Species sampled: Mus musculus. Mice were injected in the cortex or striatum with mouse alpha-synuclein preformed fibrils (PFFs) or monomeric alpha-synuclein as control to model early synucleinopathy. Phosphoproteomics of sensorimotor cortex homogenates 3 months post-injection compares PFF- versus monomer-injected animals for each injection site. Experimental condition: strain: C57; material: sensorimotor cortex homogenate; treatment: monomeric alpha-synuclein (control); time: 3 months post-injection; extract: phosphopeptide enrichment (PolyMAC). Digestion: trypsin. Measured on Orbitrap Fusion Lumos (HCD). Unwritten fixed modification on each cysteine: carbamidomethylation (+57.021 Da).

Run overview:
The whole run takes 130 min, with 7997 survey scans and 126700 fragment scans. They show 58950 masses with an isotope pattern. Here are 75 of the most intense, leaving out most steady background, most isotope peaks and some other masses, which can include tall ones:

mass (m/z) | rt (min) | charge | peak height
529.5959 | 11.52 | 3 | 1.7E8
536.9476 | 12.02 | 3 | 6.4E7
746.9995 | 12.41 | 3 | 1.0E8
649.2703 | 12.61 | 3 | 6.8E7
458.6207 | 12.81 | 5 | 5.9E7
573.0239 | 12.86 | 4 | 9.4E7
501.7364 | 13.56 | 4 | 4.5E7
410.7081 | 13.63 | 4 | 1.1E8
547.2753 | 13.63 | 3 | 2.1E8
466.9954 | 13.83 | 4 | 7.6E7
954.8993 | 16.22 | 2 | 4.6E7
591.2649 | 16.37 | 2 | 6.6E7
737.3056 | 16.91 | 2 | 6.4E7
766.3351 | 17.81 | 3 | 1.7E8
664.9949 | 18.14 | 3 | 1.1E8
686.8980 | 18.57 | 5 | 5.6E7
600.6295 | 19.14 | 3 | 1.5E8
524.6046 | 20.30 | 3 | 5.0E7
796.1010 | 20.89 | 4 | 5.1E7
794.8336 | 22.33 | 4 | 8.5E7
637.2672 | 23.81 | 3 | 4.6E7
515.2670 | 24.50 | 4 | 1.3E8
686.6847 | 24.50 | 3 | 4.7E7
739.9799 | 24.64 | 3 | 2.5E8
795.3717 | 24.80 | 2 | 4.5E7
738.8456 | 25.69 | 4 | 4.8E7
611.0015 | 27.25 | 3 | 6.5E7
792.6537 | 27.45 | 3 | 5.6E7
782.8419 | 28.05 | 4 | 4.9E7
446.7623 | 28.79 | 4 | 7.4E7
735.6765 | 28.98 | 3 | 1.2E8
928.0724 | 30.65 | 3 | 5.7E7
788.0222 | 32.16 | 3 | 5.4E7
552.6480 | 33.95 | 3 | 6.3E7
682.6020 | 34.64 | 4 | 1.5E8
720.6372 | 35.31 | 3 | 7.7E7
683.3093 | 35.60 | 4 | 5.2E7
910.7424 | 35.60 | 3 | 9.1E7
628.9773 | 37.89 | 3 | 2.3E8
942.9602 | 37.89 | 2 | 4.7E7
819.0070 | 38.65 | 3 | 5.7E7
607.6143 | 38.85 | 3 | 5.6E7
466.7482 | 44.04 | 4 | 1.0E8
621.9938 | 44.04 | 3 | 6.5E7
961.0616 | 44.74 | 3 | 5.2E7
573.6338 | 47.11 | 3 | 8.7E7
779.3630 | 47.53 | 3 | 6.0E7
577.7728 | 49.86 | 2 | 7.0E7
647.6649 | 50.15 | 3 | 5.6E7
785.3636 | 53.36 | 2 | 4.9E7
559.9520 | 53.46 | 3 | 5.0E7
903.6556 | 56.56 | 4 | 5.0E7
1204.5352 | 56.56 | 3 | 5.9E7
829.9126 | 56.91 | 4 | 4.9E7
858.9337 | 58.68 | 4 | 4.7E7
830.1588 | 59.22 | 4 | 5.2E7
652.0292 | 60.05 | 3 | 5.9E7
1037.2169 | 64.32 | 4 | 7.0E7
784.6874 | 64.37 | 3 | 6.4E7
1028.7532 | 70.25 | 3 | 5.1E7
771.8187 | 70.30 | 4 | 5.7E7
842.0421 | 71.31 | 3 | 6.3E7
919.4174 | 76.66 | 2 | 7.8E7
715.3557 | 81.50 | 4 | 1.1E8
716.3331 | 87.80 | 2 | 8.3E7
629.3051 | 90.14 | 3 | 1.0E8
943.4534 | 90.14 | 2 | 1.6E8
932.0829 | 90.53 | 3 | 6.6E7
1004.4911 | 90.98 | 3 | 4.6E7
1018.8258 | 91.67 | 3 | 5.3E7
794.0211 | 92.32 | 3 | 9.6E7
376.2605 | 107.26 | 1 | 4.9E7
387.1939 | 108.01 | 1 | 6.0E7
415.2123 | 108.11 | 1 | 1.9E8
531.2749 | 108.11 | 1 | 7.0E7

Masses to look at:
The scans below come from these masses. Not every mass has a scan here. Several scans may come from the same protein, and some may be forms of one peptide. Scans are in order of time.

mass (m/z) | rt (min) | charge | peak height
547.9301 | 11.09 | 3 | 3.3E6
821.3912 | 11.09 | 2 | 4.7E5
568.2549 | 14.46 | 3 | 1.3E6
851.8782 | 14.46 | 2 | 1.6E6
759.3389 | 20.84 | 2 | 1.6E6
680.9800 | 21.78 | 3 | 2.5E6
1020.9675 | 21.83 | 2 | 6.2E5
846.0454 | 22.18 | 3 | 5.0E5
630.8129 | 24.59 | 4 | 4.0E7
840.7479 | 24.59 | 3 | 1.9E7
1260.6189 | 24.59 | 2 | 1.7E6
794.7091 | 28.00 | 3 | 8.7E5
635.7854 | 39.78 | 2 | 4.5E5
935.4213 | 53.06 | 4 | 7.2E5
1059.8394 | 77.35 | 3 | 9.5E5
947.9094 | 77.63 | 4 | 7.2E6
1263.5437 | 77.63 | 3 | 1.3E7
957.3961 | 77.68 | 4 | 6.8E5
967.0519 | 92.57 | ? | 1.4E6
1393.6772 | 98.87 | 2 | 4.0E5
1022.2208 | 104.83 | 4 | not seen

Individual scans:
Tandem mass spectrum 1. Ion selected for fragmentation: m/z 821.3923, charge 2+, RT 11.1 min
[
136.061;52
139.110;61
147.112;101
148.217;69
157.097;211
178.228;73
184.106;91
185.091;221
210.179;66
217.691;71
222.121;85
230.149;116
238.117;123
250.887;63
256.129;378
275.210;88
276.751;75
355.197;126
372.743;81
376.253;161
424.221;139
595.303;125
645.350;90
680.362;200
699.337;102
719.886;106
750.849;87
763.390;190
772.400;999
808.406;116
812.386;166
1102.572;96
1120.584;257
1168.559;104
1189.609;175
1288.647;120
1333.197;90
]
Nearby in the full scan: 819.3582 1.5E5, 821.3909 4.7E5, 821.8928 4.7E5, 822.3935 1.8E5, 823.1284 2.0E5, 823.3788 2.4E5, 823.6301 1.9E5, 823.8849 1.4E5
Matches: {"SPAVS(ph)PSKTSEDTKK": "99%"}
Fragment assignments: 772.40 [precursor-H3PO4^2] | 256.13 [b3] | 1120.58 [y10] | 185.09 [b2] | 157.10 [a2] | 680.36 [y13-H3PO4^2] | 1189.61 [y11-H3PO4] | 812.39 [precursor-H2O^2] | 376.25 [y3] | 424.22 [b5-H3PO4] | 355.20 [b4] | 595.30 [y11-H3PO4^2] | 238.12 [b3-H2O] | 808.41 [y7] | 230.15 [internal KT] | 1168.56 [b12-H3PO4] | 699.34 [b14-H3PO4^2] | 147.11 [y1] | 1102.57 [y10-H2O] | 275.21 [y2]

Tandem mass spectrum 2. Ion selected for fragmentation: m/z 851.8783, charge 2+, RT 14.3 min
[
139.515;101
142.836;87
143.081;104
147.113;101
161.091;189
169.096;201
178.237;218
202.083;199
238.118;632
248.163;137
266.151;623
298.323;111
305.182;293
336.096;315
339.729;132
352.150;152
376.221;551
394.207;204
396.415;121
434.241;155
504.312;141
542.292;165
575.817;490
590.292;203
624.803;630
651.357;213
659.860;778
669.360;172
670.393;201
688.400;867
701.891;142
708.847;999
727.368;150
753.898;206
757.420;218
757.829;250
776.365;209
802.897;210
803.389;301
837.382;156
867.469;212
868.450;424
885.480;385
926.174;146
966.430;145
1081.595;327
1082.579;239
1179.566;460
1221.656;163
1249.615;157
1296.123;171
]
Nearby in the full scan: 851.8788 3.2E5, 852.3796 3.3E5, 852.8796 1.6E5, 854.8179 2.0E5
Matches: {"STPAS(ph)PVQS(ph)PSKAGTK": "98%"}
Fragment assignments: 708.85 [y14-H3PO4^2] | 688.40 [y7] | 624.80 [y12-H3PO4^2] | 376.22 [y4] | 1179.57 [y11] | 885.48 [y9-H3PO4] | 1081.60 [y11-H3PO4] | 336.10 [internal PAS(ph)] | 305.18 [y3] | 757.83 [y14^2] | 757.42 [y8-H3PO4] | 802.90 [precursor-H3PO4^2] | 590.29 [y11^2] | 169.10 [internal PA] | 670.39 [y7-H2O] | 161.09 [a2] | 542.29 [internal PSKAGT] | 837.38 [y8-H2O] | 966.43 [y9-NH3] | 504.31 [y5] | 248.16 [y2] | 147.11 [y1]

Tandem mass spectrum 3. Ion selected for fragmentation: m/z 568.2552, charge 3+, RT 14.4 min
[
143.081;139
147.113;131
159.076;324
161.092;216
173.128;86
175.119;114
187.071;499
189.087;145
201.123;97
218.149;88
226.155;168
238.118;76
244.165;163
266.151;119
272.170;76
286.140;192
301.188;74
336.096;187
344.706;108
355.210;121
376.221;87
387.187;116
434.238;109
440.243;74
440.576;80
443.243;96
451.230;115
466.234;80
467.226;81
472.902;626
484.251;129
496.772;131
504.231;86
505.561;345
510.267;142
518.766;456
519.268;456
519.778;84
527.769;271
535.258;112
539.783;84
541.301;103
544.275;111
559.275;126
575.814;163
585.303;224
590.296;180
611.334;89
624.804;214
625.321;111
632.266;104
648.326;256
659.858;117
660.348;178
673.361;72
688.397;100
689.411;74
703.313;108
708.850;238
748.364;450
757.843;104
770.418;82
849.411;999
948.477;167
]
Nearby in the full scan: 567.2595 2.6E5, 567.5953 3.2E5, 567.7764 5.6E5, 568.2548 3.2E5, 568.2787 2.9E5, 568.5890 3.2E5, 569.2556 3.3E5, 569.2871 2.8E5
The same neutral mass as scan 2, in a different charge state and at about the same time. Recurring here: that scan's y1, y4, y7, y11^2 and y14^2.
Matches: {"STPAS(ph)PVQS(ph)PSKAGTK": "99%"}
Fragment assignments: 505.56 [y14^3] | 708.85 [y14-H3PO4^2] | 161.09 [a2] | 624.80 [y12-H3PO4^2] | 286.14 [b3] | 590.30 [y11^2] | 189.09 [b2] | 147.11 [y1] | 344.71 [y7^2] | 757.84 [y14^2] | 541.30 [y11-H3PO4^2] | 688.40 [y7] | 443.24 [y9-H3PO4^2] | 376.22 [y4]
Probable co-eluting peptide: DAVTYTEHAK (2+, m/z 567.78): 187.07 [b2] | 218.15 [y2] | 355.21 [y3] | 387.19 [b4] | 484.25 [y4] | 585.30 [y5] | 748.36 [y6] | 849.41 [y7] | 948.48 [y8]

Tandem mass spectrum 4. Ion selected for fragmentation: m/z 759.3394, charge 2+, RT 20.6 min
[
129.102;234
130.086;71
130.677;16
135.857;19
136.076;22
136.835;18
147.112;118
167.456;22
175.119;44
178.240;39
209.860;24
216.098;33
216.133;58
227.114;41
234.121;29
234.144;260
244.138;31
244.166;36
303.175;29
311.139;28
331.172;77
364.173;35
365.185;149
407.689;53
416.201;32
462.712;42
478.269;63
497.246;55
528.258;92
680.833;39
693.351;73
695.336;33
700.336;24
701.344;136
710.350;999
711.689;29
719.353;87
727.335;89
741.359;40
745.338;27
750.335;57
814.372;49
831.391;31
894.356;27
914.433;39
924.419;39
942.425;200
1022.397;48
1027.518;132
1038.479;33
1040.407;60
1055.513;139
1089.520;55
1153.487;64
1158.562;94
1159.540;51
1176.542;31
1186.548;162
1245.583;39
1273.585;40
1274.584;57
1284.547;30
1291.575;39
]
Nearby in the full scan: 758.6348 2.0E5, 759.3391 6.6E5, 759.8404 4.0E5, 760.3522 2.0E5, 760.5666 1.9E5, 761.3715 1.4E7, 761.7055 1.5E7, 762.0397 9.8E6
Matches: {"SRSPS(ph)TESQLMSK": "75%", "SRSPST(ph)ESQLMSK": "15%"}
Fragment assignments for the leading candidate: 710.35 [precursor-H3PO4^2] | 234.14 [y2] | 129.10 [y1-H2O] | 942.43 [b9-H3PO4] | 1186.55 [b11-H3PO4] | 365.19 [y3] | 1055.51 [b10-H3PO4] | 147.11 [y1] | 528.26 [b10-H3PO4^2] | 727.34 [b7-H3PO4] | 331.17 [b3] | 130.09 [y1-NH3] | 1153.49 [b10] | 478.27 [y4] | 1040.41 [b9] | 216.13 [y2-H2O] | 750.34 [precursor-H2O^2] | 1274.58 [b12-H3PO4+i] | 1089.52 [y10-H3PO4] | 497.25 [b5-H3PO4] | 407.69 [b8-H3PO4^2] | 814.37 [b8-H3PO4] | 1022.40 [b9-H2O] | 227.11 [b2-NH3] | 1273.59 [b12-H3PO4] | 364.17 [b7-H3PO4^2] | 216.10 [internal SQ] | 244.14 [b2] | 303.18 [a3]

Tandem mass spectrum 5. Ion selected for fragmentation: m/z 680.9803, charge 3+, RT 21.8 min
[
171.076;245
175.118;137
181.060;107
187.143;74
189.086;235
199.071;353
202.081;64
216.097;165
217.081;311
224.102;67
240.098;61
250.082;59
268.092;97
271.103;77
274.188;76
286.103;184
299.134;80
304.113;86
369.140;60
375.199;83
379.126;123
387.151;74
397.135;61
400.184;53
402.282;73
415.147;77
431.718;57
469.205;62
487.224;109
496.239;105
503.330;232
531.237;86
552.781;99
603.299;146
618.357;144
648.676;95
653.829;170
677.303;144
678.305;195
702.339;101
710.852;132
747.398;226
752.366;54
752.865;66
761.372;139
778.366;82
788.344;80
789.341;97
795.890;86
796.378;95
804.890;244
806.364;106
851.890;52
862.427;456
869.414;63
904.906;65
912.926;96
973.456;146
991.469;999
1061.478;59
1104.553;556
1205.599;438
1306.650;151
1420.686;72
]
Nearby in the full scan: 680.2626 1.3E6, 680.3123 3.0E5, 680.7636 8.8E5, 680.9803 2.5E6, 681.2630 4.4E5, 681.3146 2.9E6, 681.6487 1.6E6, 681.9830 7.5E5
Matches: {"ESSESTNTTIEDEDTKVR": "99%"}
Fragment assignments: 991.47 [y8] | 1104.55 [y9] | 862.43 [y7] | 1205.60 [y10] | 199.07 [b2-H2O] | 217.08 [b2] | 804.89 [y14^2] | 189.09 [a2] | 503.33 [y4] | 747.40 [y6] | 286.10 [b3-H2O] | 653.83 [y11^2] | 216.10 [internal TN] | 1306.65 [y11] | 603.30 [y10^2] | 973.46 [y8-H2O] | 618.36 [y5] | 761.37 [y13^2] | 175.12 [y1] | 710.85 [y12^2] | 496.24 [y8^2] | 702.34 [y12-NH3^2] | 552.78 [y9^2] | 912.93 [y16^2] | 796.38 [y14-NH3^2] | 304.11 [b3] | 795.89 [y14-H2O^2] | 415.15 [b4-H2O] | 274.19 [y2] | 402.28 [y3] | 1420.69 [y12] | 752.87 [y13-NH3^2] | 869.41 [y15^2] | 431.72 [y7^2] | 752.37 [y13-H2O^2]

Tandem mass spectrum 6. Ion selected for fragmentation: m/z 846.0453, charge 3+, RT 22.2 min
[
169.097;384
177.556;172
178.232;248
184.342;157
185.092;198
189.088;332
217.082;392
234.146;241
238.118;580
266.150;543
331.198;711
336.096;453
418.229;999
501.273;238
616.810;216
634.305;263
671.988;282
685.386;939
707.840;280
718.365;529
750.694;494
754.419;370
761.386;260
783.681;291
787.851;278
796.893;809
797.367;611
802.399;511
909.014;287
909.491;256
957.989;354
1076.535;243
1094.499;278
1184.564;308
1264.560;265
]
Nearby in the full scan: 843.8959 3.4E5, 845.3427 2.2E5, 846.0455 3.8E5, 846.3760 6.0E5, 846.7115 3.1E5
Matches: {"STPAS(ph)PVQS(ph)PSKAGTKS(ph)PAVSPSK": "75%"}
Fragment assignments: 418.23 [y4] | 685.39 [y7] | 331.20 [y3] | 336.10 [internal PAS(ph)] | 754.42 [y8-H3PO4] | 957.99 [y19-H3PO4^2] | 189.09 [b2] | 761.39 [y15^2] | 234.15 [y2]

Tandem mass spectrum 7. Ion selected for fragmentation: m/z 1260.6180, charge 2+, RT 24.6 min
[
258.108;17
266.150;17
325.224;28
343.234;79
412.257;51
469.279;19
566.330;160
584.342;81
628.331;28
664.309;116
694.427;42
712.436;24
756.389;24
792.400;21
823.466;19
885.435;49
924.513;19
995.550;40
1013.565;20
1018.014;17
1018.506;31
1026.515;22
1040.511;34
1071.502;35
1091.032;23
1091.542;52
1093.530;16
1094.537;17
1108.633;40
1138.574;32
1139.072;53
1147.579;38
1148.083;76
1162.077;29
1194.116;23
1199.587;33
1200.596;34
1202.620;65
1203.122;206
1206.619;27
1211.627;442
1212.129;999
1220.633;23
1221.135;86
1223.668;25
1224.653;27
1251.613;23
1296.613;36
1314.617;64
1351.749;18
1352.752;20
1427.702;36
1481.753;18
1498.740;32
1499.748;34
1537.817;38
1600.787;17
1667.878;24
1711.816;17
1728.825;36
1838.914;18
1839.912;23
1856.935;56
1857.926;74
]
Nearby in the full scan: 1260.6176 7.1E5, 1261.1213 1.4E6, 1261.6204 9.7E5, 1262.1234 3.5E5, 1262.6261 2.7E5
Matches: {"KLEQEQEGEKDIATEKPGS(ph)PVK": "99%"}
Fragment assignments: 1212.13 [precursor-H3PO4^2+i] | 1211.63 [precursor-H3PO4^2] | 566.33 [y6-H3PO4] | 664.31 [y6] | 343.23 [y3] | 1148.08 [y21-H3PO4^2+i] | 1857.93 [b16+i] | 1314.62 [b11] | 1856.94 [b16] | 1139.07 [b21-H3PO4^2+i] | 1091.54 [y20-H3PO4^2+i] | 412.26 [y4-H3PO4] | 885.44 [b7] | 694.43 [y7-H3PO4] | 995.55 [y10-H3PO4] | 1108.63 [y11-H3PO4] | 1537.82 [y15-H3PO4] | 1147.58 [y21-H3PO4^2] | 1296.61 [b11-H2O] | 1728.83 [b15] | 1427.70 [b12] | 1071.50 [b9] | 1040.51 [b19-H3PO4^2] | 1499.75 [b13+i] | 1200.60 [b10+i] | 1199.59 [b10] | 1138.57 [b21-H3PO4^2] | 1498.74 [b13] | 628.33 [b5] | 325.22 [y3-H2O] | 1206.62 [y11] | 1223.67 [y12-H3PO4] | 756.39 [b6] | 1251.61 [precursor-H2O^2] | 1839.91 [b16-NH3] | 1091.03 [y20-H3PO4^2] | 1026.52 [y19-H3PO4^2] | 792.40 [y7] | 1352.75 [y13-H3PO4+i] | 823.47 [y8-H3PO4] | 469.28 [y5-H3PO4] | 924.51 [y9-H3PO4] | 1351.75 [y13-H3PO4] | 1838.91 [b16-H2O] | 258.11 [internal EQ] | 1711.82 [b15-NH3] | 1094.54 [y10+i] | 1093.53 [y10]

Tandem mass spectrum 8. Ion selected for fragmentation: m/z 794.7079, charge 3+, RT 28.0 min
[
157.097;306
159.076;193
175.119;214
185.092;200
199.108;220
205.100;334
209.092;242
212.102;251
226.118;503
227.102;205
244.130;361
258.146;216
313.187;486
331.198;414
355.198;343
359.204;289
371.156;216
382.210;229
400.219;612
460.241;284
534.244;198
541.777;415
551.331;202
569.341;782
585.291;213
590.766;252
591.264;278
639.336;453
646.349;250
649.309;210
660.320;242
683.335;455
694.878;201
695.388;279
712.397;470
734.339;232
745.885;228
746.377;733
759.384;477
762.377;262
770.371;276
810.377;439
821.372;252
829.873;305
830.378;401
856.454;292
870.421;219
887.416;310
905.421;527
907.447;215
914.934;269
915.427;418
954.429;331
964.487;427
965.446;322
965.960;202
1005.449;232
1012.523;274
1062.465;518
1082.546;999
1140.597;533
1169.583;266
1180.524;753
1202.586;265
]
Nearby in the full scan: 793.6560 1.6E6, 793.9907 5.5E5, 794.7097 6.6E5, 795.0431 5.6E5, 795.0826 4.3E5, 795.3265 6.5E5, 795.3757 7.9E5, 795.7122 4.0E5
Matches: {"DKTESVTSGPLSPEGSPSKS(ph)PSK": "70%", "DKTESVTSGPLSPEGSPSKSPS(ph)K": "20%"}
Fragment assignments for the leading candidate: 1082.55 [y11-H3PO4] | 1180.52 [y11] | 400.22 [y4-H3PO4] | 905.42 [b9] | 226.12 [b2-H2O] | 313.19 [y3-H2O] | 712.40 [y7-H3PO4] | 810.38 [y7] | 541.78 [y11-H3PO4^2] | 331.20 [y3] | 244.13 [b2] | 355.20 [internal SGPL] | 954.43 [y9] | 887.42 [b9-H2O] | 157.10 [y3-H2O^2] | 856.45 [y9-H3PO4] | 591.26 [y11^2+i] | 1169.58 [y12-H3PO4] | 1202.59 [b12] | 590.77 [y11^2] | 660.32 [b6] | 371.16 [internal SPEG] | 585.29 [y12-H3PO4^2] | 227.10 [b2-NH3] | 185.09 [internal SP]

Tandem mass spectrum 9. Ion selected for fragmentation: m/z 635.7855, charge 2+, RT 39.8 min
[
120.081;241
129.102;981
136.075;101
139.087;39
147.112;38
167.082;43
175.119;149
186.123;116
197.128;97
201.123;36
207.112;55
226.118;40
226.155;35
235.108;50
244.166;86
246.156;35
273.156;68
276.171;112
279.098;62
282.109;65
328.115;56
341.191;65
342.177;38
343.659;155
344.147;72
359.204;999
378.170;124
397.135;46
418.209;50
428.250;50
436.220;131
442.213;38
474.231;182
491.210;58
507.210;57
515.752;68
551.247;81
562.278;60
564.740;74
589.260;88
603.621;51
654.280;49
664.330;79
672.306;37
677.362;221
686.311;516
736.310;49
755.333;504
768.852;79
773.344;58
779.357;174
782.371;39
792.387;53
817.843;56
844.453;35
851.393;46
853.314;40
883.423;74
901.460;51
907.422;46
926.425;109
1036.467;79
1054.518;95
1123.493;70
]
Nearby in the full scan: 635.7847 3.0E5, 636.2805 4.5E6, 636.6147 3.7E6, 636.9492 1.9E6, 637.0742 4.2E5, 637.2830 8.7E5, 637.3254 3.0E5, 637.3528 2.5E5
Matches: {"FSEDDPEYLR": "90%"}
Fragment assignments: 120.08 [imm(F)] | 677.36 [y5] | 175.12 [y1] | 136.08 [imm(Y)] | 1036.47 [y8] | 1123.49 [y9] | 207.11 [a2] | 792.39 [y6] | 235.11 [b2] | 907.42 [y7]

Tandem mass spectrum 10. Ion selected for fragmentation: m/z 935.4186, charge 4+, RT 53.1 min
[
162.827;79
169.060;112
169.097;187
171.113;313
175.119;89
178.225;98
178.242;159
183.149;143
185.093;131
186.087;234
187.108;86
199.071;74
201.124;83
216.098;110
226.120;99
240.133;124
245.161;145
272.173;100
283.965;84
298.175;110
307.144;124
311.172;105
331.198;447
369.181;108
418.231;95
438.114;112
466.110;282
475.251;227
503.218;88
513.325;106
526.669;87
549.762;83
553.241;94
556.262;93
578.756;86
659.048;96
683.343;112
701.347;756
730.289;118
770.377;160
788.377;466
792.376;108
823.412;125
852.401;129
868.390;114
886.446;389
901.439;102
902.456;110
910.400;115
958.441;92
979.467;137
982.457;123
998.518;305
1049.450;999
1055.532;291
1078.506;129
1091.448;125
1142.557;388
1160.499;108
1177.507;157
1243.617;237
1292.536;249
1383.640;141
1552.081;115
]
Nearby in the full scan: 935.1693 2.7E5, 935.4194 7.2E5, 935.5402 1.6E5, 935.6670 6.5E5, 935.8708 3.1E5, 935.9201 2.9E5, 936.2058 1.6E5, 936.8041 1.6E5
Matches: {"GLGQMTTNADTDGDS(ph)YKDKTESVTSGPLSPEGSPSK as its M+1 isotope": "25%", "GLGQMTTNADTDGDSYKDKTES(ph)VTSGPLSPEGSPSK as its M+1 isotope": "20%", "GLGQMTTNADT(ph)DGDSYKDKTESVTSGPLSPEGSPSK as its M+1 isotope": "15%", "GLGQMTTNADTDGDSYKDKT(ph)ESVTSGPLSPEGSPSK as its M+1 isotope": "10%"}
Fragment assignments for the leading candidate: 701.35 [y7] | 788.38 [y8] | 331.20 [y3] | 171.11 [b2] | 998.52 [y10] | 1055.53 [y11] | 1243.62 [y13] | 475.25 [y5] | 1383.64 [y27-H3PO4^2] | 298.18 [internal PLS] | 418.23 [y4]

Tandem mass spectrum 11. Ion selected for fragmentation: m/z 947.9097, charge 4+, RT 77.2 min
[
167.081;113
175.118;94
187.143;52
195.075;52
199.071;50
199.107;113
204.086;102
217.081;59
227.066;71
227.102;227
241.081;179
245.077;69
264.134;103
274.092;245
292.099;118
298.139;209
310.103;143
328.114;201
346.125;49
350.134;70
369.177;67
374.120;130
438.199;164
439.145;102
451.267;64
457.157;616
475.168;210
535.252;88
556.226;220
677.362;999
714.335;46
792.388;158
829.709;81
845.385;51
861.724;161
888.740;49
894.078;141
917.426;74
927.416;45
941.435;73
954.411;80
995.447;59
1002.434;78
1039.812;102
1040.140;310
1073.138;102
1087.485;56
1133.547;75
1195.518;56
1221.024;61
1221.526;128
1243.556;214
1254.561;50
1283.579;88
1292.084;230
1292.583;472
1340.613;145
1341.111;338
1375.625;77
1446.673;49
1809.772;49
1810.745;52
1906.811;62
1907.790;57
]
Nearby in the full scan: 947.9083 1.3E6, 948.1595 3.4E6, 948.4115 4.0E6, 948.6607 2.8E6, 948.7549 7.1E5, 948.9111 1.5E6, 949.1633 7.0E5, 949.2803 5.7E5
Relative to scan 9, this peptide measures about 2518.05 Da heavier. Shared peaks include scan 9's y1, y5 and y6.
Matches: {"(ac)-SEDTVPEAAS(ph)PPPSQGQHYFDRFSEDDPEYLR": "90%"}
Fragment assignments: 677.36 [y5] | 457.16 [b4-H2O] | 1292.58 [y21^2+i] | 1341.11 [y22^2+i] | 1292.08 [y21^2] | 227.10 [internal PE] | 556.23 [b5-H2O] | 1243.56 [y20^2] | 475.17 [b4] | 298.14 [internal PEA] | 328.11 [internal DDP] | 241.08 [b2-H2O] | 861.72 [y21^3] | 792.39 [y6] | 1340.61 [y22^2] | 894.08 [y22^3] | 374.12 [b3] | 199.11 [internal PE-CO] | 175.12 [y1] | 1283.58 [y21-NH3^2] | 227.07 [internal ED-H2O] | 245.08 [internal ED] | 369.18 [internal PEAA] | 451.27 [y3] | 217.08 [internal DT] | 1087.49 [y17^2] | 199.07 [internal DT-H2O] | 346.13 [a3]

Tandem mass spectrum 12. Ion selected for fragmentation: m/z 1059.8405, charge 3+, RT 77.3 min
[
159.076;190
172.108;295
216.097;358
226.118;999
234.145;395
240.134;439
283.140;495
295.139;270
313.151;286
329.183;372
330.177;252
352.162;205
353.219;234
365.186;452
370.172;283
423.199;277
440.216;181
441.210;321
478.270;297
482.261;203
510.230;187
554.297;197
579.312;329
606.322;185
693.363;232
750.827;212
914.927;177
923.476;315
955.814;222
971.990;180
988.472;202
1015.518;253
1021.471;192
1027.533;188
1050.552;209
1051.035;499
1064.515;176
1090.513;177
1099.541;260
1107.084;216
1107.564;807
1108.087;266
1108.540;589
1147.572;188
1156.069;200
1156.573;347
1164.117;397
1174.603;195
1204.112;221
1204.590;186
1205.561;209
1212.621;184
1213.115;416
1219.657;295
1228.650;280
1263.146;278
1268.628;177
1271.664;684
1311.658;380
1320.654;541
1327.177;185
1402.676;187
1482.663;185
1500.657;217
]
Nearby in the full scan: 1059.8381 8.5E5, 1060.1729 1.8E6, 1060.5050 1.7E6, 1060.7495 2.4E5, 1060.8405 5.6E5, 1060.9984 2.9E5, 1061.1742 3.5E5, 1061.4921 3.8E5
Matches: {"SAGPQSQLLASVIAEKSRS(ph)PS(ph)TESQLMSK": "20%", "SAGPQSQLLASVIAEKS(ph)RS(ph)PSTESQLMSK": "15%", "SAGPQSQLLASVIAEKSRS(ph)PST(ph)ESQLMSK": "15%", "SAGPQSQLLAS(ph)VIAEKSRS(ph)PSTESQLMSK": "10%"}
Fragment assignments for the leading candidate: 226.12 [internal AGP] | 283.14 [internal GPQ] | 365.19 [y3] | 1213.12 [y22-H3PO4^2+i] | 234.15 [y2] | 329.18 [internal SQL] | 216.10 [b3] | 1156.57 [y21-H3PO4^2+i] | 441.21 [b5] | 478.27 [y4] | 313.15 [b4] | 370.17 [internal GPQS] | 423.20 [b5-H2O] | 295.14 [b4-H2O] | 1099.54 [y20-H3PO4^2] | 693.36 [y6] | 1156.07 [y21-H3PO4^2] | 554.30 [internal PQSQL] | 159.08 [b2] | 510.23 [b6-H2O] | 606.32 [y5] | 1212.62 [y22-H3PO4^2]

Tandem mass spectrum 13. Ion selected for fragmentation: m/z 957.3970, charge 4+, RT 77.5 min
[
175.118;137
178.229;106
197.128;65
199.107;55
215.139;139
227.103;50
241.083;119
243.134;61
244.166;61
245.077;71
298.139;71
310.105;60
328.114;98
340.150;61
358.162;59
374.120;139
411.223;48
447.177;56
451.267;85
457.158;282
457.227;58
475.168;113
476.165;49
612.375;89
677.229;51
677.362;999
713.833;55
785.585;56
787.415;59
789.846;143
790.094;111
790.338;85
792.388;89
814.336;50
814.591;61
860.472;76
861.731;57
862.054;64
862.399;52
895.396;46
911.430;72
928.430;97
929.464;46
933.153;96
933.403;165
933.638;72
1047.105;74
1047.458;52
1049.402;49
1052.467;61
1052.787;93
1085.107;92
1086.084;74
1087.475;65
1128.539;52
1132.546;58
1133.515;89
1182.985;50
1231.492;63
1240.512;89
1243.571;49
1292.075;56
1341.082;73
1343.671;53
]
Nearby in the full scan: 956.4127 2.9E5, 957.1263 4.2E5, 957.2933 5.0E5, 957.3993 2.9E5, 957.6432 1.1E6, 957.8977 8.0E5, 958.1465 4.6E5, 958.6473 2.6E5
Matches: {"S(ph)EDTVPEAAS(ph)PPPSQGQHYFDRFSEDDPEYLR": "45%", "SEDT(ph)VPEAAS(ph)PPPSQGQHYFDRFSEDDPEYLR": "35%", "S(ph)EDT(ph)VPEAASPPPSQGQHYFDRFSEDDPEYLR": "10%"}
Fragment assignments for the leading candidate: 677.36 [y5] | 457.16 [internal EDDP] | 175.12 [y1] | 328.11 [internal DDP] | 792.39 [y6] | 451.27 [y3] | 298.14 [internal PEA] | 1087.48 [y17^2] | 861.73 [y21^3] | 1292.08 [y21^2] | 713.83 [y11^2] | 1243.57 [y20^2]

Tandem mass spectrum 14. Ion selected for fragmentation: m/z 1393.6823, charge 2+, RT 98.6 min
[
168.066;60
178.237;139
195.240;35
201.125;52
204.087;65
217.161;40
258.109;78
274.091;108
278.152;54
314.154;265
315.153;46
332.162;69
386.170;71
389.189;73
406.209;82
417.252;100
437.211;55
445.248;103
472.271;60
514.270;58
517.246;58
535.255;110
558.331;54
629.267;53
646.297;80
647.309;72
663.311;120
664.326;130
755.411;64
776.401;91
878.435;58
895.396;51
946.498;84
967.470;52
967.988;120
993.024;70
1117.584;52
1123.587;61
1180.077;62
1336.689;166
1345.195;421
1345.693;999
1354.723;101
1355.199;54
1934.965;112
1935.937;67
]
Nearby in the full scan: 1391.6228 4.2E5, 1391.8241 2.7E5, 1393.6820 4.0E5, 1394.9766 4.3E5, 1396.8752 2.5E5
Matches: {"VTMILQS(ph)PSFREELEGLIQEQMK": "85%", "VTMILQSPS(ph)FREELEGLIQEQMK": "10%"}
Fragment assignments for the leading candidate: 314.15 [b3-H2O] | 663.31 [y5] | 535.26 [y4] | 445.25 [b4] | 417.25 [a4] | 776.40 [y6] | 946.50 [y8] | 406.21 [y3] | 389.19 [y3-NH3] | 332.16 [b3] | 755.41 [b7-H3PO4] | 517.25 [y4-H2O] | 278.15 [y2] | 558.33 [b5] | 201.13 [b2]

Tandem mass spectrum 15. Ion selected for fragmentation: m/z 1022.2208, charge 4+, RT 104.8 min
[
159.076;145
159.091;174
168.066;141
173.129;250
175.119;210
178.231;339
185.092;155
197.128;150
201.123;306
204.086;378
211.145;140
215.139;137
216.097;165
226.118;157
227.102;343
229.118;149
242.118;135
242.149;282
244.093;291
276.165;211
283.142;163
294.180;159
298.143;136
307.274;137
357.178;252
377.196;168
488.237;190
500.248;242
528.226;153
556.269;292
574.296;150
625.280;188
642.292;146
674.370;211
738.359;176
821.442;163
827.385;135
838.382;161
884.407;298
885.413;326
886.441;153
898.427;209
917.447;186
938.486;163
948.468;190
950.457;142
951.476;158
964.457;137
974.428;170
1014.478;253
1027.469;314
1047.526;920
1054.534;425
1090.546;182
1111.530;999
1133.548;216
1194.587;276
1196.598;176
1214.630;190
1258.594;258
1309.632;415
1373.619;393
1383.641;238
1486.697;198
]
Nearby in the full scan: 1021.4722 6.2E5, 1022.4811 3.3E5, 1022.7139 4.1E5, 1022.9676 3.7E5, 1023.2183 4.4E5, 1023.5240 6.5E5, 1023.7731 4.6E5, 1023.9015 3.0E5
Matches: {"SLGQNPTEAELQDMINEVDADGNGTIDFPEFLTM(ox)MAR": "85%", "SLGQNPTEAELQDMINEVDADGNGTIDFPEFLTMM(ox)AR": "5%"}
Fragment assignments for the leading candidate: 1111.53 [y9] | 1047.53 [y9-CH4SO] | 1309.63 [y11-CH4SO] | 1373.62 [y11] | 1027.47 [b10] | 201.12 [b2] | 556.27 [y9^2] | 244.09 [internal ADG] | 1258.59 [y10] | 1014.48 [y8] | 357.18 [internal LQD] | 173.13 [a2] | 500.25 [b5] | 1383.64 [b13] | 175.12 [y1] | 898.43 [b9] | 1486.70 [y12] | 625.28 [y5] | 738.36 [y6] | 377.20 [y3] | 528.23 [internal PTEAE] | 827.39 [b8]

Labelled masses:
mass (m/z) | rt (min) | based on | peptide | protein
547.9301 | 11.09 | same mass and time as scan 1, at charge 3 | SPAVS(ph)PSKTSEDTKK | Add2
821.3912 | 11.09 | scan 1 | SPAVS(ph)PSKTSEDTKK | Add2
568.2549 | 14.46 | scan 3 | STPAS(ph)PVQS(ph)PSKAGTK | Add2
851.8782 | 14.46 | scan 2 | STPAS(ph)PVQS(ph)PSKAGTK | Add2
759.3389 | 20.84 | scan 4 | SRSPS(ph)TESQLMSK (site uncertain) | Add2
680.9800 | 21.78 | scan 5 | ESSESTNTTIEDEDTKVR | Camk2a
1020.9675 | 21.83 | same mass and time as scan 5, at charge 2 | ESSESTNTTIEDEDTKVR | Camk2a
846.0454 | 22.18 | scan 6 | STPAS(ph)PVQS(ph)PSKAGTKS(ph)PAVSPSK (uncertain) | Add2, if the peptide is right
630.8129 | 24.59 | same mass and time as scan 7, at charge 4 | KLEQEQEGEKDIATEKPGS(ph)PVK | Add2
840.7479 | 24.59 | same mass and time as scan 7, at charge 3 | KLEQEQEGEKDIATEKPGS(ph)PVK | Add2
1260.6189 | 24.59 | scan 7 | KLEQEQEGEKDIATEKPGS(ph)PVK | Add2
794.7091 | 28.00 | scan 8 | DKTESVTSGPLSPEGSPSKS(ph)PSK (site uncertain) | Add2
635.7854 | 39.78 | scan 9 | FSEDDPEYLR | Add2
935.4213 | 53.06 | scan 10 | GLGQMTTNADTDGDS(ph)YKDKTESVTSGPLSPEGSPSK as its M+1 isotope (only a guess) | Add2, if the peptide is right
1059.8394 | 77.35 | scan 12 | SAGPQSQLLASVIAEKSRS(ph)PS(ph)TESQLMSK (only a guess) | Add2, if the peptide is right
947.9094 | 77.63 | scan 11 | (ac)-SEDTVPEAAS(ph)PPPSQGQHYFDRFSEDDPEYLR | Add2
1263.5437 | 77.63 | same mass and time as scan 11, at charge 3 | (ac)-SEDTVPEAAS(ph)PPPSQGQHYFDRFSEDDPEYLR | Add2
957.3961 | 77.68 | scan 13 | S(ph)EDTVPEAAS(ph)PPPSQGQHYFDRFSEDDPEYLR (site uncertain) | Add2
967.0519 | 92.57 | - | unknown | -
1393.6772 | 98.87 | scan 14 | VTMILQS(ph)PSFREELEGLIQEQMK (site uncertain) | Add2
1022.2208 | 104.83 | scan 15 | SLGQNPTEAELQDMINEVDADGNGTIDFPEFLTM(ox)MAR (site uncertain) | Calm1

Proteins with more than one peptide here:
- Scans 1, 2, 3, 4, 7, 8, 9, 11, 13 and 14: 8 peptides of Beta-adducin (Add2, Q9QYB8). These scans cover residues 2-33, 54-76, 528-540, 576-628 and 681-703 of its 725 residues. Scans 6, 10 and 12 may belong here too.